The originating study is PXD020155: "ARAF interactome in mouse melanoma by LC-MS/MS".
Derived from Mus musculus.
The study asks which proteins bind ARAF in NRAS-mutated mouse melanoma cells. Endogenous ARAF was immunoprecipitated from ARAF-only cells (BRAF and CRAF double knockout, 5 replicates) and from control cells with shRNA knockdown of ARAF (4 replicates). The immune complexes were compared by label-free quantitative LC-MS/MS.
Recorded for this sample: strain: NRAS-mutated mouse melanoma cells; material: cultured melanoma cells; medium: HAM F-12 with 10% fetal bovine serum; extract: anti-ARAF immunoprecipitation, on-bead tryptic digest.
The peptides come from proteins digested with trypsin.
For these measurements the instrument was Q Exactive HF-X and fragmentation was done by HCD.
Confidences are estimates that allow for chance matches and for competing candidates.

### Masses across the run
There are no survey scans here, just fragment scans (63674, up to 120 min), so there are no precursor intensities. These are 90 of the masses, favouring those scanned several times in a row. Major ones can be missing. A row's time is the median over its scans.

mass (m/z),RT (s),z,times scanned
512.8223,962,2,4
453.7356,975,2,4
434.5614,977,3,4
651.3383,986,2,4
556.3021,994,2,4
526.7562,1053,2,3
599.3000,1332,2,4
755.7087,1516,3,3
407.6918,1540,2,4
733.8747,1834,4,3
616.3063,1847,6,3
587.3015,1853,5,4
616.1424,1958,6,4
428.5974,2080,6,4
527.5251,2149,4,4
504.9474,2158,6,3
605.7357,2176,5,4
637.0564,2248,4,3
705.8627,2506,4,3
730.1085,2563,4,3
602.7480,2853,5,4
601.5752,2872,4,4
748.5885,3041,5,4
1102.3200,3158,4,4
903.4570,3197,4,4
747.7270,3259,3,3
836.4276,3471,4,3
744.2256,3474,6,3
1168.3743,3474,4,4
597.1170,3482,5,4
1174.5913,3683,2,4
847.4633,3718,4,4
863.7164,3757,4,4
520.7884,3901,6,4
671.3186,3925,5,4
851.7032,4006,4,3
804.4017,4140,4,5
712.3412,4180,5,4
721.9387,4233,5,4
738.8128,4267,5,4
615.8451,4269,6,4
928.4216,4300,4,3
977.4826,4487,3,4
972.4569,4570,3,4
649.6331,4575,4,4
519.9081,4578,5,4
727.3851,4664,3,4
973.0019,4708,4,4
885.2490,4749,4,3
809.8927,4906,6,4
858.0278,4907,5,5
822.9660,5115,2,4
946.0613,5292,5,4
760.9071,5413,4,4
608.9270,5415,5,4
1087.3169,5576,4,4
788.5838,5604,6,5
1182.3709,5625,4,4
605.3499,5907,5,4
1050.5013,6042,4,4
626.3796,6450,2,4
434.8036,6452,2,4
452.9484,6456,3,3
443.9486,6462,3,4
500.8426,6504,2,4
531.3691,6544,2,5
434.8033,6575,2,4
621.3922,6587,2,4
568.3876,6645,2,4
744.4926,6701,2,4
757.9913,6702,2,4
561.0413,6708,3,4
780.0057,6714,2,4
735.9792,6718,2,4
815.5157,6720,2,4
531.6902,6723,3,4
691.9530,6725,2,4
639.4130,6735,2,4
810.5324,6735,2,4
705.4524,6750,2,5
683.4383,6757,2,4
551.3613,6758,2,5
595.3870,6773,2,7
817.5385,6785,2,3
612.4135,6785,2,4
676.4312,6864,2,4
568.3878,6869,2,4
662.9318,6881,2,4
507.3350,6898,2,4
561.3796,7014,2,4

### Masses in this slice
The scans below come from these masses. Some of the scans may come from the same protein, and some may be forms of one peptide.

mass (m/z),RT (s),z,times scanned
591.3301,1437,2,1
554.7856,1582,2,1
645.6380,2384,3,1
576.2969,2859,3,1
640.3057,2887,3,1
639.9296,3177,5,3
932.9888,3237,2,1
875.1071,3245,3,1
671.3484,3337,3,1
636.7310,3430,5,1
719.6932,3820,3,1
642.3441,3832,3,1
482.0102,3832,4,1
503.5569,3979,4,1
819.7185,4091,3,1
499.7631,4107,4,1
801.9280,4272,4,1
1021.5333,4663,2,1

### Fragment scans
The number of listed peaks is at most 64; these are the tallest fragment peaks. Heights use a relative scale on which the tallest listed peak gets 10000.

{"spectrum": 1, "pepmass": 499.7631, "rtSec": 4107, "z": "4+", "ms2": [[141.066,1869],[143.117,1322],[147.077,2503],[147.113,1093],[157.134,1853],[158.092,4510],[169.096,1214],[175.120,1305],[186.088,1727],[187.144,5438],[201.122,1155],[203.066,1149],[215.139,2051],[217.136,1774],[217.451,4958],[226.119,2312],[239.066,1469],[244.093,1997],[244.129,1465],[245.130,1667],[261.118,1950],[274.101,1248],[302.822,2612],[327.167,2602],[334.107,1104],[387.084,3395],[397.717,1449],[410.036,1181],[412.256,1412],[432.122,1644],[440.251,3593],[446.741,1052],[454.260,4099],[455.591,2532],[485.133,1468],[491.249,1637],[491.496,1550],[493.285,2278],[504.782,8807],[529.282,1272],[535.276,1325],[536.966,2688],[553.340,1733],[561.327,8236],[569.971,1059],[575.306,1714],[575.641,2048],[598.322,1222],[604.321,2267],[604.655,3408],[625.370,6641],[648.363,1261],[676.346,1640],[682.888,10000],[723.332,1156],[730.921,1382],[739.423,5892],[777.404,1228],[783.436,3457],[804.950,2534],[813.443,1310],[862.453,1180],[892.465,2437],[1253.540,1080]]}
Peptide matches:
1) NASDMIDKLTLTFNRTR [very strong, 99%]
From: ATP synthase F(1) complex subunit gamma, mitochondrial (Atp5f1c, Q91VR2)
Identified fragments: a2 158.092 | y1 175.120 | b2 186.088 | int. LT-CO 187.144 | int. SD 203.066 | int. LT 215.139 | int. MI-CO 217.136 | int. DK 244.129 | int. MI 245.130 | int. ASD 274.101 | int. SDM 334.107 | y6++ 397.717 | y7++ 454.260 | y11+++ 455.591 | y12+++ 493.285 | y8++ 504.782 | y4-NH3 529.282 | y13+++ 536.966 | y9++ 561.327 | y14+++ 575.306 | y14+++ isotope 575.641 | y15+++ 604.321 | y15+++ isotope 604.655 | y10++ 625.370 | y5-NH3 676.346 | y11++ 682.888 | y12-NH3++ 730.921 | y12++ 739.423 | y6-NH3 777.404 | y13++ 804.950 | y14++ 862.453

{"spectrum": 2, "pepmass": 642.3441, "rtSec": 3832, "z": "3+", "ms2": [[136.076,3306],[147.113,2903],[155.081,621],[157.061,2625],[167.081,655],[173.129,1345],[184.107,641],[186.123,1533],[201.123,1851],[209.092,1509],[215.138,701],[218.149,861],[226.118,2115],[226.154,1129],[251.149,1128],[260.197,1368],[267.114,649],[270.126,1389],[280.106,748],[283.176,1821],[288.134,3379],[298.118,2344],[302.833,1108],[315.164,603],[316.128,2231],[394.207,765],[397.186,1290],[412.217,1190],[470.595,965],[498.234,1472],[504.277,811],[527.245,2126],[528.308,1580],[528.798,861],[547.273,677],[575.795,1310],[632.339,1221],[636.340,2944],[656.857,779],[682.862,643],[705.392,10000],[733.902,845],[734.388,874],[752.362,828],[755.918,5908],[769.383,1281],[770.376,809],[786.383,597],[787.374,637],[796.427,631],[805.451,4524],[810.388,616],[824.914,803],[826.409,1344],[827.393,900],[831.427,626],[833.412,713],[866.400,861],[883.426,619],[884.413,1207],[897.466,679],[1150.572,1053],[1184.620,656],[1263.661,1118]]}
Peptide matches:
1) EWVTPKEFREISYLK [very strong, 99%]
From: Poly [ADP-ribose] polymerase (Parp1, Q921K2)
Identified fragments: Imm-Y 136.076 | y1 147.113 | int. VT-CO 173.129 | int. VT 201.123 | int. PK 226.154 | y2 260.197 | a2 288.134 | b2-H2O 298.118 | b2 316.128 | b3-H2O 397.186 | b4-H2O 498.234 | y12+++ 504.277 | parent-H2O+++ 636.340 | y10++ 656.857 | y11++ 705.392 | y12++ 755.918 | y13++ 805.451 | b13-NH3++ 824.914 | b13++ 833.412 | y9 1184.620

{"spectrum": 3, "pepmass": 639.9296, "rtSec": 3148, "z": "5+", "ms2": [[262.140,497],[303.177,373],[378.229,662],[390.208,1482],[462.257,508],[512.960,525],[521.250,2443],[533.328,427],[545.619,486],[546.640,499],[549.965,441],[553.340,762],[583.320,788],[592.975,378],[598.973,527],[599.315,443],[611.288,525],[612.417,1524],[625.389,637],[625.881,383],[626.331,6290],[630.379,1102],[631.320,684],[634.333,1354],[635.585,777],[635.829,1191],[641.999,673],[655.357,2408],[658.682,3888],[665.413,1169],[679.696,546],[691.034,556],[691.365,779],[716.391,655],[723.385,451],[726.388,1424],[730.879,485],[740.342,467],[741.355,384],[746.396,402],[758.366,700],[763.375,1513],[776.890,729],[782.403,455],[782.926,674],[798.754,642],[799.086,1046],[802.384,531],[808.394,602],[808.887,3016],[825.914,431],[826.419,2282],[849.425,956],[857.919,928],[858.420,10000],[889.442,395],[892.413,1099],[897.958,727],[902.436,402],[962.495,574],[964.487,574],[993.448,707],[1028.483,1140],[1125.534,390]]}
Peptide matches:
1) VLMGRVPDRGGRPNEIEPPPPEM(ox)PPWQK [strong, 90%]
From: Protein FAM98A (Fam98a, Q3TJZ6) (or a close relative)
Identified fragments: b15+++ 545.619 | b16+++ 583.320 | b17+++ 626.331 | y5 655.357 | b18+++ 658.682 | b19+++ 691.034 | b19+++ isotope 691.365 | b20+++ 723.385 | b22+++ 798.754 | b22+++ isotope 799.086 | y6 802.384 | y8-CH4SO 964.487 | y8 1028.483 | y9 1125.534

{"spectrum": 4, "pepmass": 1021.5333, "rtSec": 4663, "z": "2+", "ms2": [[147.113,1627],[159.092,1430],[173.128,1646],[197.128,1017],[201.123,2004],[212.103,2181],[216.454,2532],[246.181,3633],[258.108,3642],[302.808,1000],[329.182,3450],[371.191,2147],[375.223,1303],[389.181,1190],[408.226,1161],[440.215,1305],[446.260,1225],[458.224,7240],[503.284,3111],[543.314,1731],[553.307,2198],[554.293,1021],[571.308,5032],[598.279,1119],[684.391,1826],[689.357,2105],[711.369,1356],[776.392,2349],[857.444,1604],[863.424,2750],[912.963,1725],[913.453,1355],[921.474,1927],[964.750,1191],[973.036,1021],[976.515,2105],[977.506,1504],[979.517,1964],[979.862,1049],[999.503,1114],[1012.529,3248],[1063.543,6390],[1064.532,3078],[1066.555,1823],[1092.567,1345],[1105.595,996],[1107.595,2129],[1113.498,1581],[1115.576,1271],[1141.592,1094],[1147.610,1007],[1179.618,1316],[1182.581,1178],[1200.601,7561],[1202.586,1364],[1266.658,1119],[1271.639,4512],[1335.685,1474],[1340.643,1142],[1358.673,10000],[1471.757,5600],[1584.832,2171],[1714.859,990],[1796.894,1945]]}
Peptide matches:
1) SLQELLSAHSLSSWGAEVK [very strong, 99%]
From: Poly [ADP-ribose] polymerase (Parp1, Q921K2)
Identified fragments: y1 147.113 | Imm-W 159.092 | a2 173.128 | b2 201.123 | y2 246.181 | int. QE 258.108 | b3 329.182 | int. LQE 371.191 | y3 375.223 | b4-H2O 440.215 | y4 446.260 | b4 458.224 | y5 503.284 | a5 543.314 | b5-H2O 553.307 | b5 571.308 | b6 684.391 | y6 689.357 | y7 776.392 | y16++ 857.444 | y8 863.424 | y17-NH3++ 912.963 | y17++ 921.474 | y9 976.515 | b9 979.517 | parent-H2O++ 1012.529 | y10 1063.543 | b10 1066.555 | y11-H2O 1182.581 | y11 1200.601 | b12 1266.658 | y12 1271.639 | b13-H2O 1335.685 | y13-H2O 1340.643 | y13 1358.673 | y14 1471.757 | y15 1584.832 | b17 1796.894

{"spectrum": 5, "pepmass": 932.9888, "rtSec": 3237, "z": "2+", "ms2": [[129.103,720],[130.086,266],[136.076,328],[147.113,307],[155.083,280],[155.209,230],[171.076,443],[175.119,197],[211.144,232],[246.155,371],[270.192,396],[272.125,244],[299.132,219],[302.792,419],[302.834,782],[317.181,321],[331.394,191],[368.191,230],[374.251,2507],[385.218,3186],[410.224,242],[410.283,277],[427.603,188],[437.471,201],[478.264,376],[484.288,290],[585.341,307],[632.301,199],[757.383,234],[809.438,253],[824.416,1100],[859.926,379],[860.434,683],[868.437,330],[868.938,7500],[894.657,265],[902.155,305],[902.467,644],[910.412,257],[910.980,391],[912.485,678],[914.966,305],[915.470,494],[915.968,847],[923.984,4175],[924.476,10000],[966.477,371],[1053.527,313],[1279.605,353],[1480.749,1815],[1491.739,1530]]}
Peptide matches:
1) RLDVTVQSFGWSDRAK [very strong, 99%]
From: Protein FAM98A (Fam98a, Q3TJZ6) (or a close relative)
Identified fragments: y1-H2O 129.103 | y1-NH3 130.086 | y1 147.113 | b2 270.192 | b3-NH3 368.191 | y3 374.251 | b3 385.218 | b4 484.288 | b5 585.341 | y11-NH3++ 632.301 | b14++ 824.416 | b15++ 859.926 | b15++ isotope 860.434 | parent-H2O++ 923.984 | parent-NH3++ 924.476 | y8 966.477 | y13 1480.749 | b13 1491.739

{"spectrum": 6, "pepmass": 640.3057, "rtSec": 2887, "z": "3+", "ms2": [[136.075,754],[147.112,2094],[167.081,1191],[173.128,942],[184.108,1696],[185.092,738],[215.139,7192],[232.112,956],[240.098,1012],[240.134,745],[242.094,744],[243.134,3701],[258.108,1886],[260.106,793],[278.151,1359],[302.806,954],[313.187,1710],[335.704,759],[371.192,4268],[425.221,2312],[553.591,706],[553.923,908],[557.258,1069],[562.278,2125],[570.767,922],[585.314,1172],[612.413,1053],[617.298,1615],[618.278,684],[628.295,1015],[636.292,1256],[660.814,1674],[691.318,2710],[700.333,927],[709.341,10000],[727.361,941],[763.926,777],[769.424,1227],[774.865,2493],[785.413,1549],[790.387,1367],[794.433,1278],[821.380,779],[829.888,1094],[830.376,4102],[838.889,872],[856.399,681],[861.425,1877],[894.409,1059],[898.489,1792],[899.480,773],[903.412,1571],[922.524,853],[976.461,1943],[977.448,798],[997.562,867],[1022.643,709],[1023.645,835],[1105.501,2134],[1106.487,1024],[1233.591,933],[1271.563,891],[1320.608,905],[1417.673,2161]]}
Peptide matches:
1) LEQMPSKEDAVEHFMK [very strong, 99%]
From: Poly [ADP-ribose] polymerase (Parp1, Q921K2)
Identified fragments: y1 147.112 | int. PS-H2O 167.081 | int. PS 185.092 | a2 215.139 | int. QM-CO 232.112 | int. EQ-H2O 240.098 | b2 243.134 | int. EQ 258.108 | int. QM 260.106 | y2 278.151 | int. PSK 313.187 | b3 371.192 | y3 425.221 | int. PSKED 557.258 | y4 562.278 | y10++ 617.298 | int. PSKEDA 628.295 | y11++ 660.814 | y5 691.318 | y12-H2O++ 700.333 | y12++ 709.341 | y13++ 774.865 | y6 790.387 | b14++ 821.380 | y14-H2O++ 829.888 | y14-NH3++ 830.376 | y14++ 838.889 | y7 861.425 | y15-H2O++ 894.409 | y15++ 903.412 | y8 976.461 | y9 1105.501 | y10 1233.591 | y11 1320.608 | y12 1417.673

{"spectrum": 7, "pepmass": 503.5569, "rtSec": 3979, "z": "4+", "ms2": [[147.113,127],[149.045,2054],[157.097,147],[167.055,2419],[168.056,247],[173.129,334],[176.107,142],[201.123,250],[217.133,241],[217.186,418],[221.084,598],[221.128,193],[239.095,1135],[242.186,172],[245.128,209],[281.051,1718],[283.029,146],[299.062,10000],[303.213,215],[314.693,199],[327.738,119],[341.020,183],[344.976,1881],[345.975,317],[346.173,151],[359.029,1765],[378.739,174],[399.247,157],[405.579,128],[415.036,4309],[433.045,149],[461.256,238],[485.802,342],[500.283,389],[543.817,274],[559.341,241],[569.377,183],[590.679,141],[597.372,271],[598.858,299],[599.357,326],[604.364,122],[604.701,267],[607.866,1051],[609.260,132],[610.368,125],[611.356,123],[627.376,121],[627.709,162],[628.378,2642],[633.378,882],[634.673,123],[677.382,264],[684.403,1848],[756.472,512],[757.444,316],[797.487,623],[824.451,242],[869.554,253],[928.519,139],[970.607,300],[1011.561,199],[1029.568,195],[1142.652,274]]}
Peptide matches:
1) ISIRVLDPFTIKPLDRK [very strong, 98%]
From: Transketolase (Tkt, P40142)
Identified fragments: y1 147.113 | a2 173.129 | b2 201.123 | y2 303.213 | y5++ 314.693 | int. PFT 346.173 | y6++ 378.739 | b7++ 399.247 | y10+++ 405.579 | y8++ 485.802 | y9++ 559.341 | b5 569.377 | y10-H2O++ 598.858 | y10-NH3++ 599.357 | y15+++ 604.364 | y10++ 607.866 | y5-H2O 610.368 | y5-NH3 611.356 | y5 628.378 | y16+++ 633.378 | int. PFTIKP 684.403 | y6 756.472 | b7 797.487 | y7 869.554 | y8 970.607 | b10 1142.652

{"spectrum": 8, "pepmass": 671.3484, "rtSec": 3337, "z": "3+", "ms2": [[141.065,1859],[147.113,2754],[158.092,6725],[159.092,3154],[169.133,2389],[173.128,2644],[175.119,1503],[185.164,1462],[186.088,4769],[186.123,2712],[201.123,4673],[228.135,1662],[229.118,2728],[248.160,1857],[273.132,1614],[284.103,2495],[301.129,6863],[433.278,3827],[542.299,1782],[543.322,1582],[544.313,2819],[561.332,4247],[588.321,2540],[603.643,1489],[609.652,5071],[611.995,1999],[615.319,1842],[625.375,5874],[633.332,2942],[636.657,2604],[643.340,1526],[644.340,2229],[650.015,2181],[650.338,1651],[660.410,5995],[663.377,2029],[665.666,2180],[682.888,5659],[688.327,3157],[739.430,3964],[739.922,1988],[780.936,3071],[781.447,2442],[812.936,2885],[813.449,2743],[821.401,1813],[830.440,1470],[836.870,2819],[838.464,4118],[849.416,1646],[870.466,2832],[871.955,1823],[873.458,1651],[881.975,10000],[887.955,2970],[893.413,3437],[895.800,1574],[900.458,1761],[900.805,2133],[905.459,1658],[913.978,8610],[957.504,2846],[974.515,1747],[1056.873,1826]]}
Relative to scan 1, the neutral mass is about 16.00 Da heavier. Recurring here: scan 1's b2, y1, y9++, y10++, y11++ and y12++. Moved by the same mass, divided by the ion's charge: scan 1's y14++ to 870.466, y15+++ to 609.652.
Peptide matches:
1) NASDM(ox)IDKLTLTFNRTR [very strong, 99%]
From: ATP synthase F(1) complex subunit gamma, mitochondrial (Atp5f1c, Q91VR2)
Identified fragments: a2 158.092 | y1 175.119 | b2 186.088 | y9++ 561.332 | y15+++ 609.652 | y10++ 625.375 | y16+++ 633.332 | parent-CH4SO+++ 650.015 | parent-NH3+++ 665.666 | y11++ 682.888 | y12++ 739.430 | y14-CH4SO++ 838.464 | y14++ 870.466 | y15-CH4SO++ 881.975 | y15-NH3++ 905.459 | y15++ 913.978

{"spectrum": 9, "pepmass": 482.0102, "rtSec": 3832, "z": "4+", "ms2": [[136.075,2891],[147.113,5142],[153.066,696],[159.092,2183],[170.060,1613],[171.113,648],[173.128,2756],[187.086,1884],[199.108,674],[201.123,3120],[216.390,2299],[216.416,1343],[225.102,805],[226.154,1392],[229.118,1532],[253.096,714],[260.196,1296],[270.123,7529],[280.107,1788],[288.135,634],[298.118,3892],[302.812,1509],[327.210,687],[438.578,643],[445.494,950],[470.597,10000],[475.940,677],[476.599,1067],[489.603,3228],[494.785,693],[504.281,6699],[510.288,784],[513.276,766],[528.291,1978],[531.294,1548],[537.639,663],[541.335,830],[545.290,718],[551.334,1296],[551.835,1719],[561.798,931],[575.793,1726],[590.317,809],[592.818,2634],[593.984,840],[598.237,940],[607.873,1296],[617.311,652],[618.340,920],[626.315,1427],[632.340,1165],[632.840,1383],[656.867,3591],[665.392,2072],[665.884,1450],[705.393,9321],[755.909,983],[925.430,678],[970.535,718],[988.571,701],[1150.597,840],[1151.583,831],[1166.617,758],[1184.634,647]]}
The same neutral mass as scan 2, in a different charge state and at about the same time. Recurring here: that scan's y1, y2, y9, y10++, y11++, y12++ and y12+++.
Peptide matches:
1) EWVTPKEFREISYLK [very strong, 99%]
From: Poly [ADP-ribose] polymerase (Parp1, Q921K2)
Identified fragments: Imm-Y 136.075 | y1 147.113 | Imm-W 159.092 | int. TP-CO 171.113 | int. VT-CO 173.128 | int. TP 199.108 | int. VT 201.123 | int. PK 226.154 | y2 260.196 | a2 288.135 | b2-H2O 298.118 | y11+++ 470.597 | y12+++ 504.281 | y4 510.288 | y8++ 528.291 | y9++ 592.818 | y10++ 656.867 | y11++ 705.393 | y12++ 755.909 | y9-H2O 1166.617 | y9 1184.634

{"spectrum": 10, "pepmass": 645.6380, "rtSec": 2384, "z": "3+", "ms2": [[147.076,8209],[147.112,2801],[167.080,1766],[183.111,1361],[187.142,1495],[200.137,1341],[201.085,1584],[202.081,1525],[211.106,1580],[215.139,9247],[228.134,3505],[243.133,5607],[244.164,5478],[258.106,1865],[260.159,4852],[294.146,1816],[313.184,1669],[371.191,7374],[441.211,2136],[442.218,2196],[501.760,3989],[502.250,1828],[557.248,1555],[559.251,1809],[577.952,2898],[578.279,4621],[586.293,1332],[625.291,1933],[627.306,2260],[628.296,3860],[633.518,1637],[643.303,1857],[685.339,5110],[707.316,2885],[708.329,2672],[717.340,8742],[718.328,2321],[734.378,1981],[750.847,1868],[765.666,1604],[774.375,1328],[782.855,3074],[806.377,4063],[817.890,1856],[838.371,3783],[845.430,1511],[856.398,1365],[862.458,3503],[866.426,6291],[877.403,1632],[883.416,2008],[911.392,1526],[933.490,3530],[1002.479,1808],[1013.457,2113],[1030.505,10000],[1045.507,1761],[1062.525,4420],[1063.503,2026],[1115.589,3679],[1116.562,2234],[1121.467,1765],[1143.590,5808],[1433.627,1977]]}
Against scan 6, the neutral mass is about 16.00 Da heavier. The peaks in common include that scan's b2, b3 and y1. Moved by the same mass: that scan's y2 to 294.146, y3 to 441.211, y4 to 578.279, y5 to 707.316, y6 to 806.377.
Peptide matches:
1) LEQMPSKEDAVEHFM(ox)K [very strong, 99%]
From: Poly [ADP-ribose] polymerase (Parp1, Q921K2)
Identified fragments: y1 147.112 | a2 215.139 | b2 243.133 | y2 294.146 | int. PSK 313.184 | b3 371.191 | y3 441.211 | y4 578.279 | y10++ 625.291 | int. PSKEDA 628.296 | y12-CH4SO++ 685.339 | y5 707.316 | y12-H2O++ 708.329 | y12++ 717.340 | y13++ 782.855 | y6 806.377 | y14-NH3++ 838.371

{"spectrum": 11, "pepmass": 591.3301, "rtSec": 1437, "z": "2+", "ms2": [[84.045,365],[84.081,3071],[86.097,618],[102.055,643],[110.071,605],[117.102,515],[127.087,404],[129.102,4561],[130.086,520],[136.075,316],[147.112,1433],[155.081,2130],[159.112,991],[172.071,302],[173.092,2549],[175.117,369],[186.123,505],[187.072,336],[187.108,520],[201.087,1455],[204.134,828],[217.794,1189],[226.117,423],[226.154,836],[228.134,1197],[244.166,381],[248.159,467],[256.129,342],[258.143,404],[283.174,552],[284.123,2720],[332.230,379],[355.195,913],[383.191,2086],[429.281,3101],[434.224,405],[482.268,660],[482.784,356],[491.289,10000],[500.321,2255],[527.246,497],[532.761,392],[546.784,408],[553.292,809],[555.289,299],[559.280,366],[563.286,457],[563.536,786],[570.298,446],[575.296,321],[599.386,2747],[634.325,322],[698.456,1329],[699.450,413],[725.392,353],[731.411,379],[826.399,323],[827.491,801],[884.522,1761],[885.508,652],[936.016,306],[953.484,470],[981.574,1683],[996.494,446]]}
Peptide matches:
1) AEPGEVVAPKGK [very strong, 99%]
From: Poly [ADP-ribose] polymerase (Parp1, Q921K2)
Identified fragments: Imm-E-H2O 84.045 | Imm-K-NH3 84.081 | Imm-E 102.055 | int. PG-CO 127.087 | y1-H2O 129.102 | y1-NH3 130.086 | y1 147.112 | int. PG 155.081 | a2 173.092 | y2-H2O 186.123 | int. GE 187.072 | y2-NH3 187.108 | b2 201.087 | y2 204.134 | int. PK 226.154 | int. PKG 283.174 | int. EPG 284.123 | y3 332.230 | int. PGEV 383.191 | y4 429.281 | y10++ 491.289 | y5 500.321 | y6 599.386 | y7 698.456 | y8 827.491 | y9 884.522 | y10 981.574

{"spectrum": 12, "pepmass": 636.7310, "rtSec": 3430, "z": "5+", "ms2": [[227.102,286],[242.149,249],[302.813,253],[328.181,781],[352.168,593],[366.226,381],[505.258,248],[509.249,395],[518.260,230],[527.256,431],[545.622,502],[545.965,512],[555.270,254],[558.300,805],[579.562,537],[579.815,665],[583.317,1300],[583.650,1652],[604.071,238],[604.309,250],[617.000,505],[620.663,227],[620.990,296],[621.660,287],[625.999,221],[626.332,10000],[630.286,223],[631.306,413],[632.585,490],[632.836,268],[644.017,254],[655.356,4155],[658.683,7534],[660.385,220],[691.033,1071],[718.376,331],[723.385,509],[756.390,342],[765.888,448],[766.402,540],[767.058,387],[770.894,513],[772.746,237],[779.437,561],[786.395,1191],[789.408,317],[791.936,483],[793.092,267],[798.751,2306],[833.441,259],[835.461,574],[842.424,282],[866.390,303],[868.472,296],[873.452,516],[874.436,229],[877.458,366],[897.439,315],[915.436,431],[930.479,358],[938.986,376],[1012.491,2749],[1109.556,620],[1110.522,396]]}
Against scan 3, the neutral mass is about 15.99 Da lighter. The peaks in common include scan 3's b15+++, b16+++, b17+++, b18+++, b19+++, b20+++, b22+++ and y5. Shifted by that mass: scan 3's y6 to 786.395, y8 to 1012.491, y9 to 1109.556.
Peptide matches:
1) VLMGRVPDRGGRPNEIEPPPPEMPPWQK [strong, 90%]
From: Protein FAM98A (Fam98a, Q3TJZ6) (or a close relative)
Identified fragments: int. EP 227.102 | y5++ 328.181 | int. PPWQ 509.249 | int. PPPPE 518.260 | b15+++ 545.622 | y9++ 555.270 | y4 558.300 | b16+++ 583.317 | b16+++ isotope 583.650 | b17+++ 626.332 | y5 655.356 | b18+++ 658.683 | b19+++ 691.033 | b20+++ 723.385 | y6 786.395 | b22+++ 798.751 | b23+++ 842.424 | b8 868.472 | y7 915.436 | b17-NH3++ 930.479 | b17++ 938.986 | y8 1012.491 | y9 1109.556

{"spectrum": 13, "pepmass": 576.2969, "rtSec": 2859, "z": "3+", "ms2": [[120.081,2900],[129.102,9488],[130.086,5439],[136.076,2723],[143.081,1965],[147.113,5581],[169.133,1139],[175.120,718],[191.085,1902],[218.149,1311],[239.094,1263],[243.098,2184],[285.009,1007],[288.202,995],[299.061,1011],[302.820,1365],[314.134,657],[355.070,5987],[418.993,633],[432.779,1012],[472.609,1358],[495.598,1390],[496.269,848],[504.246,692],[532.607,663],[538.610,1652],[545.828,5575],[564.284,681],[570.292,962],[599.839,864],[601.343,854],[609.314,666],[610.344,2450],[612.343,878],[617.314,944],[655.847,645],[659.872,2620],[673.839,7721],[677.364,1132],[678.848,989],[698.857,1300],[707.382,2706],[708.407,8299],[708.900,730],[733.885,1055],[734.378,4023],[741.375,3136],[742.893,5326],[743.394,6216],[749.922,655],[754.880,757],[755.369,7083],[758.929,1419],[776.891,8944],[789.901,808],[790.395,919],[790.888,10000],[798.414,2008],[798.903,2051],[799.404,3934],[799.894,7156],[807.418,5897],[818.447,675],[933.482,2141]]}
Peptide matches:
1) (ac)-AEASERLYRVEYAK [very strong, 99%]
From: Poly [ADP-ribose] polymerase (Parp1, Q921K2)
Identified fragments: y1-H2O 129.102 | y1-NH3 130.086 | Imm-Y 136.076 | y1 147.113 | y2 218.149 | b2 243.098 | b3 314.134 | y12+++ 495.598 | y13+++ 538.610 | parent-H2O+++ 570.292 | b11++ 673.839 | y11-NH3++ 698.857 | y11++ 707.382 | y12-H2O++ 733.885 | y12-NH3++ 734.378 | y12++ 742.893 | y12++ isotope 743.394 | b12++ 755.369 | b13++ 790.888 | y13-H2O++ 798.414 | y13-NH3++ 798.903 | y13-NH3++ isotope 799.404 | y13++ 807.418

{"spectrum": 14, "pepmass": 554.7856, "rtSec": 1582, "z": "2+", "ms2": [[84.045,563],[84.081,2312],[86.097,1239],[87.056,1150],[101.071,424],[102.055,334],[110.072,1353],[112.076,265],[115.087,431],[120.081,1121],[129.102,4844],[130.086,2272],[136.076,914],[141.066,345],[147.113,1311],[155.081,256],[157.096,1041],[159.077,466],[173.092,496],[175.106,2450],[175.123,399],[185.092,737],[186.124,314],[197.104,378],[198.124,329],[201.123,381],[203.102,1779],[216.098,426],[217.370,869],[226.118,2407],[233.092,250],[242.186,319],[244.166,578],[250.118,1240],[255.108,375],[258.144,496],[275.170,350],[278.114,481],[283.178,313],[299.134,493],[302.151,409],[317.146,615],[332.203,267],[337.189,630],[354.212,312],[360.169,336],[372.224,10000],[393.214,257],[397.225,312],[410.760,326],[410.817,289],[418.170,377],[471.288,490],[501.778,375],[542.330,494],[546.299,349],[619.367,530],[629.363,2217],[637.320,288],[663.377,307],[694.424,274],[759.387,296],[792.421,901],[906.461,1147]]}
Peptide matches:
1) TTNYSAVPQK [very strong, 99%]
From: Zinc finger CCCH domain-containing protein 14 (Zc3h14, Q8BJ05)
Identified fragments: Imm-Q-NH3 84.045 | Imm-K-NH3 84.081 | Imm-N 87.056 | Imm-Q 101.071 | y1-H2O 129.102 | y1-NH3 130.086 | Imm-Y 136.076 | int. SA-H2O 141.066 | y1 147.113 | int. SA 159.077 | a2 175.106 | b2-H2O 185.092 | int. PQ-CO 198.124 | b2 203.102 | int. TN 216.098 | int. PQ 226.118 | int. NY-CO 250.118 | y2-NH3 258.144 | y2 275.170 | int. NY 278.114 | b3-H2O 299.134 | b3 317.146 | y3-H2O 354.212 | y3 372.224 | y4 471.288 | y5 542.330 | y6 629.363 | y7 792.421 | y8 906.461

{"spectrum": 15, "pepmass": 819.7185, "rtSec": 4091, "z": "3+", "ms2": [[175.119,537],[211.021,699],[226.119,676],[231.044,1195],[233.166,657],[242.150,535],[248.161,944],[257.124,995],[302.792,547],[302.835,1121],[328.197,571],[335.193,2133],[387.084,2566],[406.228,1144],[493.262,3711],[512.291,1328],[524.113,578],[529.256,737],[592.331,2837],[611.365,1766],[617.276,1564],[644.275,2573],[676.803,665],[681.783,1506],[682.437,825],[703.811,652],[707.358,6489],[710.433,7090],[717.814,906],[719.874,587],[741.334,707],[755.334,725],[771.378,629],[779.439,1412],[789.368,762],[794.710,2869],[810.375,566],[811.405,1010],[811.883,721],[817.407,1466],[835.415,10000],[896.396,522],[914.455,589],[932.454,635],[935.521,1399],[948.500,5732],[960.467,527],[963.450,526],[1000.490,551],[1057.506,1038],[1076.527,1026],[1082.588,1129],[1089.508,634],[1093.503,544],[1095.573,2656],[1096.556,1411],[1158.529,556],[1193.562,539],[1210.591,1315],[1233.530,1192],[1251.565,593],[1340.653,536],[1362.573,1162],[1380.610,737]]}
Peptide matches:
1) AANVRVVC(gsh)EDFLQDVSASTK [strong, 90%]
From: Poly [ADP-ribose] polymerase (Parp1, Q921K2)
Identified fragments: int. LQ 242.150 | y2 248.161 | b3 257.124 | y3 335.193 | y4 406.228 | y5 493.262 | b5 512.291 | y6 592.331 | b6 611.365 | b10++ 681.783 | a7 682.437 | y7 707.358 | b7 710.433 | b11++ 755.334 | b12++ 811.883 | y8-H2O 817.407 | y8 835.415 | y9 948.500 | y10 1095.573 | y19++ 1193.562 | y11 1210.591 | b10 1362.573

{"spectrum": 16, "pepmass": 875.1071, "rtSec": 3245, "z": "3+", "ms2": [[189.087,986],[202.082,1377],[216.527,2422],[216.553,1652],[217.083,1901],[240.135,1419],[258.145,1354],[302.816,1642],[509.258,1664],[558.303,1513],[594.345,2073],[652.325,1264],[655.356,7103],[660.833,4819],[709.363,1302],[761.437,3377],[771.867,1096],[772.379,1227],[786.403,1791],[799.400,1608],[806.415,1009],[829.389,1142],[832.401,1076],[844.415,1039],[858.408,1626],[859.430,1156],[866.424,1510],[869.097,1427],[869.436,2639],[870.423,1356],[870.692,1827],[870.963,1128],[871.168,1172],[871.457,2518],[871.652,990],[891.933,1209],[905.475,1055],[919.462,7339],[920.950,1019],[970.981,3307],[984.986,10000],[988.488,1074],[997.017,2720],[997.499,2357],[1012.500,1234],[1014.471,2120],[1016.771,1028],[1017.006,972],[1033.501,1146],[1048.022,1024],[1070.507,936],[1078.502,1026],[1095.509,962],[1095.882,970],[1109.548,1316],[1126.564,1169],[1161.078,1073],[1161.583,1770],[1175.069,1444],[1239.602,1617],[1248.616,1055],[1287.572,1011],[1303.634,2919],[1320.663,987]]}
Compared with scan 12, this peptide measures about 556.32 Da lighter. Recurring here: scan 12's y4, y5, y6, y8 and y9. Shifted by that mass, divided by the ion's charge: that scan's b17++ to 660.833 (b12++ here).
Peptide matches:
1) VPDRGGRPNEIEPPPPEMPPWQK [strong, 90%]
From: Protein FAM98A (Fam98a, Q3TJZ6) (or a close relative)
Identified fragments: y2-NH3 258.145 | y4 558.303 | y11++ 652.325 | y5 655.356 | b12++ 660.833 | b13++ 709.363 | y6 786.403 | b15++ 806.415 | y14-NH3++ 829.389 | parent-H2O+++ 869.097 | parent-NH3+++ 869.436 | b17++ 919.462 | b18++ 984.986 | y8 1012.500 | b19++ 1033.501 | y9 1109.548 | b21++ 1175.069 | y11 1303.634 | b12 1320.663

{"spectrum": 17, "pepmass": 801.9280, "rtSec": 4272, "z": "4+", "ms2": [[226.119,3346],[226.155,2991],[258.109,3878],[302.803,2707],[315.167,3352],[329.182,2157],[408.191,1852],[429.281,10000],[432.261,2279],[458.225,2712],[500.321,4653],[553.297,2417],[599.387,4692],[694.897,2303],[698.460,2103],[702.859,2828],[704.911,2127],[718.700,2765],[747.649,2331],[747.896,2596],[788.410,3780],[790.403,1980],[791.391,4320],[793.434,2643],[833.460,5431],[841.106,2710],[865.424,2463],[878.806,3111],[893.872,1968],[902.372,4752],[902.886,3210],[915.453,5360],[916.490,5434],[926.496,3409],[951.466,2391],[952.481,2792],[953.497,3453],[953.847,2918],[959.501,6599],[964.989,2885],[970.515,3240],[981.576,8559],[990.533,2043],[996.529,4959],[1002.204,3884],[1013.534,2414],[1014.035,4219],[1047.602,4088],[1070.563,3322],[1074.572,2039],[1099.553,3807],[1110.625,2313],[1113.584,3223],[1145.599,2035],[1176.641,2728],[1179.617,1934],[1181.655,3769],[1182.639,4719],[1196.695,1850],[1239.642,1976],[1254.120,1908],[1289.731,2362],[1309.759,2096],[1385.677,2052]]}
Relative to scan 4, the neutral mass is about 1162.63 Da heavier. Shared peaks include scan 4's b3 and b4. Shifted by that mass: that scan's y1 to 1309.759 (y13 here).
Peptide matches:
1) SLQELLSAHSLSSWGAEVKAEPGEVVAPKGK [very strong, 99%]
From: Poly [ADP-ribose] polymerase (Parp1, Q921K2)
Identified fragments: int. PK 226.155 | int. QE 258.109 | b3 329.182 | y4 429.281 | b4 458.225 | y5 500.321 | b5-H2O 553.297 | y6 599.387 | y7 698.460 | y14++ 704.911 | y23+++ 788.410 | b15-NH3++ 790.403 | y17++ 833.460 | y25+++ 841.106 | y26+++ 878.806 | y27+++ 916.490 | y18++ 926.496 | y28+++ 959.501 | y10 981.576 | y29+++ 1002.204 | y20++ 1013.534 | y20++ isotope 1014.035 | y11 1110.625 | y22++ 1113.584 | b11 1179.617 | y12 1181.655 | b24++ 1254.120 | y13 1309.759
Likely also present: SQVIEGISRLICSAK (2+), giving b3 315.167 | y4 408.191 | y10 1047.602 | y11 1176.641 | b11 1196.695 | y12 1289.731

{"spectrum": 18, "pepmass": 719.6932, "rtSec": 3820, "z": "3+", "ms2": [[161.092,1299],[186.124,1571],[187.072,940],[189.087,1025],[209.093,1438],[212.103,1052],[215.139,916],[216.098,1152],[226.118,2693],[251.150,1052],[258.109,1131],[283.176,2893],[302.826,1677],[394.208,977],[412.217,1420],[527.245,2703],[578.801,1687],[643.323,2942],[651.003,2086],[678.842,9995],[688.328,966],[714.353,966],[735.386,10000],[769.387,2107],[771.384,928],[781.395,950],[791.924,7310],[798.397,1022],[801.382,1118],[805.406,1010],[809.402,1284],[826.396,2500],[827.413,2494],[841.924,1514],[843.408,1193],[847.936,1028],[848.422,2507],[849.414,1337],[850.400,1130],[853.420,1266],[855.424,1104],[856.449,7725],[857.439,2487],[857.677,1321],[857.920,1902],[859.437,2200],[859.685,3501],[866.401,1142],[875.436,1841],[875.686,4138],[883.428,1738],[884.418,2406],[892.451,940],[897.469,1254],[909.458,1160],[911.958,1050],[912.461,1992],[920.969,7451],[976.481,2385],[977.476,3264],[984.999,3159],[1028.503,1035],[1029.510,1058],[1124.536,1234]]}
Peptide matches:
1) TSQEELLAEMVQGQNRAPR [very strong, 99%]
From: Zinc finger CCCH domain-containing protein 14 (Zc3h14, Q8BJ05)
Identified fragments: a2 161.092 | b2 189.087 | int. SQ 216.098 | int. QE 258.109 | y10++ 578.801 | y11++ 643.323 | y12++ 678.842 | y13++ 735.386 | y14++ 791.924 | y15-NH3++ 847.936 | y15++ 856.449 | y8-NH3 909.458 | y16-H2O++ 911.958 | y16-NH3++ 912.461 | y16++ 920.969 | y17-NH3++ 976.481 | y17++ 984.999 | y18++ 1028.503

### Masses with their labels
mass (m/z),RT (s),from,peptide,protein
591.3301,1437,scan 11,AEPGEVVAPKGK,Parp1
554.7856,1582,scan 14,TTNYSAVPQK,Zc3h14
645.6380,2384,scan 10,LEQMPSKEDAVEHFM(ox)K,Parp1
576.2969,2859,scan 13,(ac)-AEASERLYRVEYAK,Parp1
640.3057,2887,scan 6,LEQMPSKEDAVEHFMK,Parp1
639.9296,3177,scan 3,VLMGRVPDRGGRPNEIEPPPPEM(ox)PPWQK,Fam98a (or a close relative)
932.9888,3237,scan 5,RLDVTVQSFGWSDRAK,Fam98a (or a close relative)
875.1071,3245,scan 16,VPDRGGRPNEIEPPPPEMPPWQK,Fam98a (or a close relative)
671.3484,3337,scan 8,NASDM(ox)IDKLTLTFNRTR,Atp5f1c
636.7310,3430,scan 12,VLMGRVPDRGGRPNEIEPPPPEMPPWQK,Fam98a (or a close relative)
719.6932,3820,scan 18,TSQEELLAEMVQGQNRAPR,Zc3h14
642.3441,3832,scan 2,EWVTPKEFREISYLK,Parp1
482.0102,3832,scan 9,EWVTPKEFREISYLK,Parp1
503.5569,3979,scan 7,ISIRVLDPFTIKPLDRK,Tkt
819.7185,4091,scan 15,AANVRVVC(gsh)EDFLQDVSASTK,Parp1
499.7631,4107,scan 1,NASDMIDKLTLTFNRTR,Atp5f1c
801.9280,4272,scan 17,SLQELLSAHSLSSWGAEVKAEPGEVVAPKGK,Parp1
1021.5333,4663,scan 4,SLQELLSAHSLSSWGAEVK,Parp1

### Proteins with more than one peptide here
- Scans 2, 4, 6, 9, 10, 11, 13, 15 and 17: 7 peptides of Poly [ADP-ribose] polymerase (Parp1, Q921K2). These scans cover residues 2-15, 333-347, 449-499 and 601-616 of its 1014 residues.
- Scans 3, 5, 12 and 16: 3 peptides of Protein FAM98A (Fam98a, Q3TJZ6). These scans cover residues 225-240 and 297-324 of its 515 residues. Each could also come from a close relative.
- Scans 14 and 18: 2 peptides of Zinc finger CCCH domain-containing protein 14 (Zc3h14, Q8BJ05). These scans cover residues 369-378 and 389-407 of its 735 residues.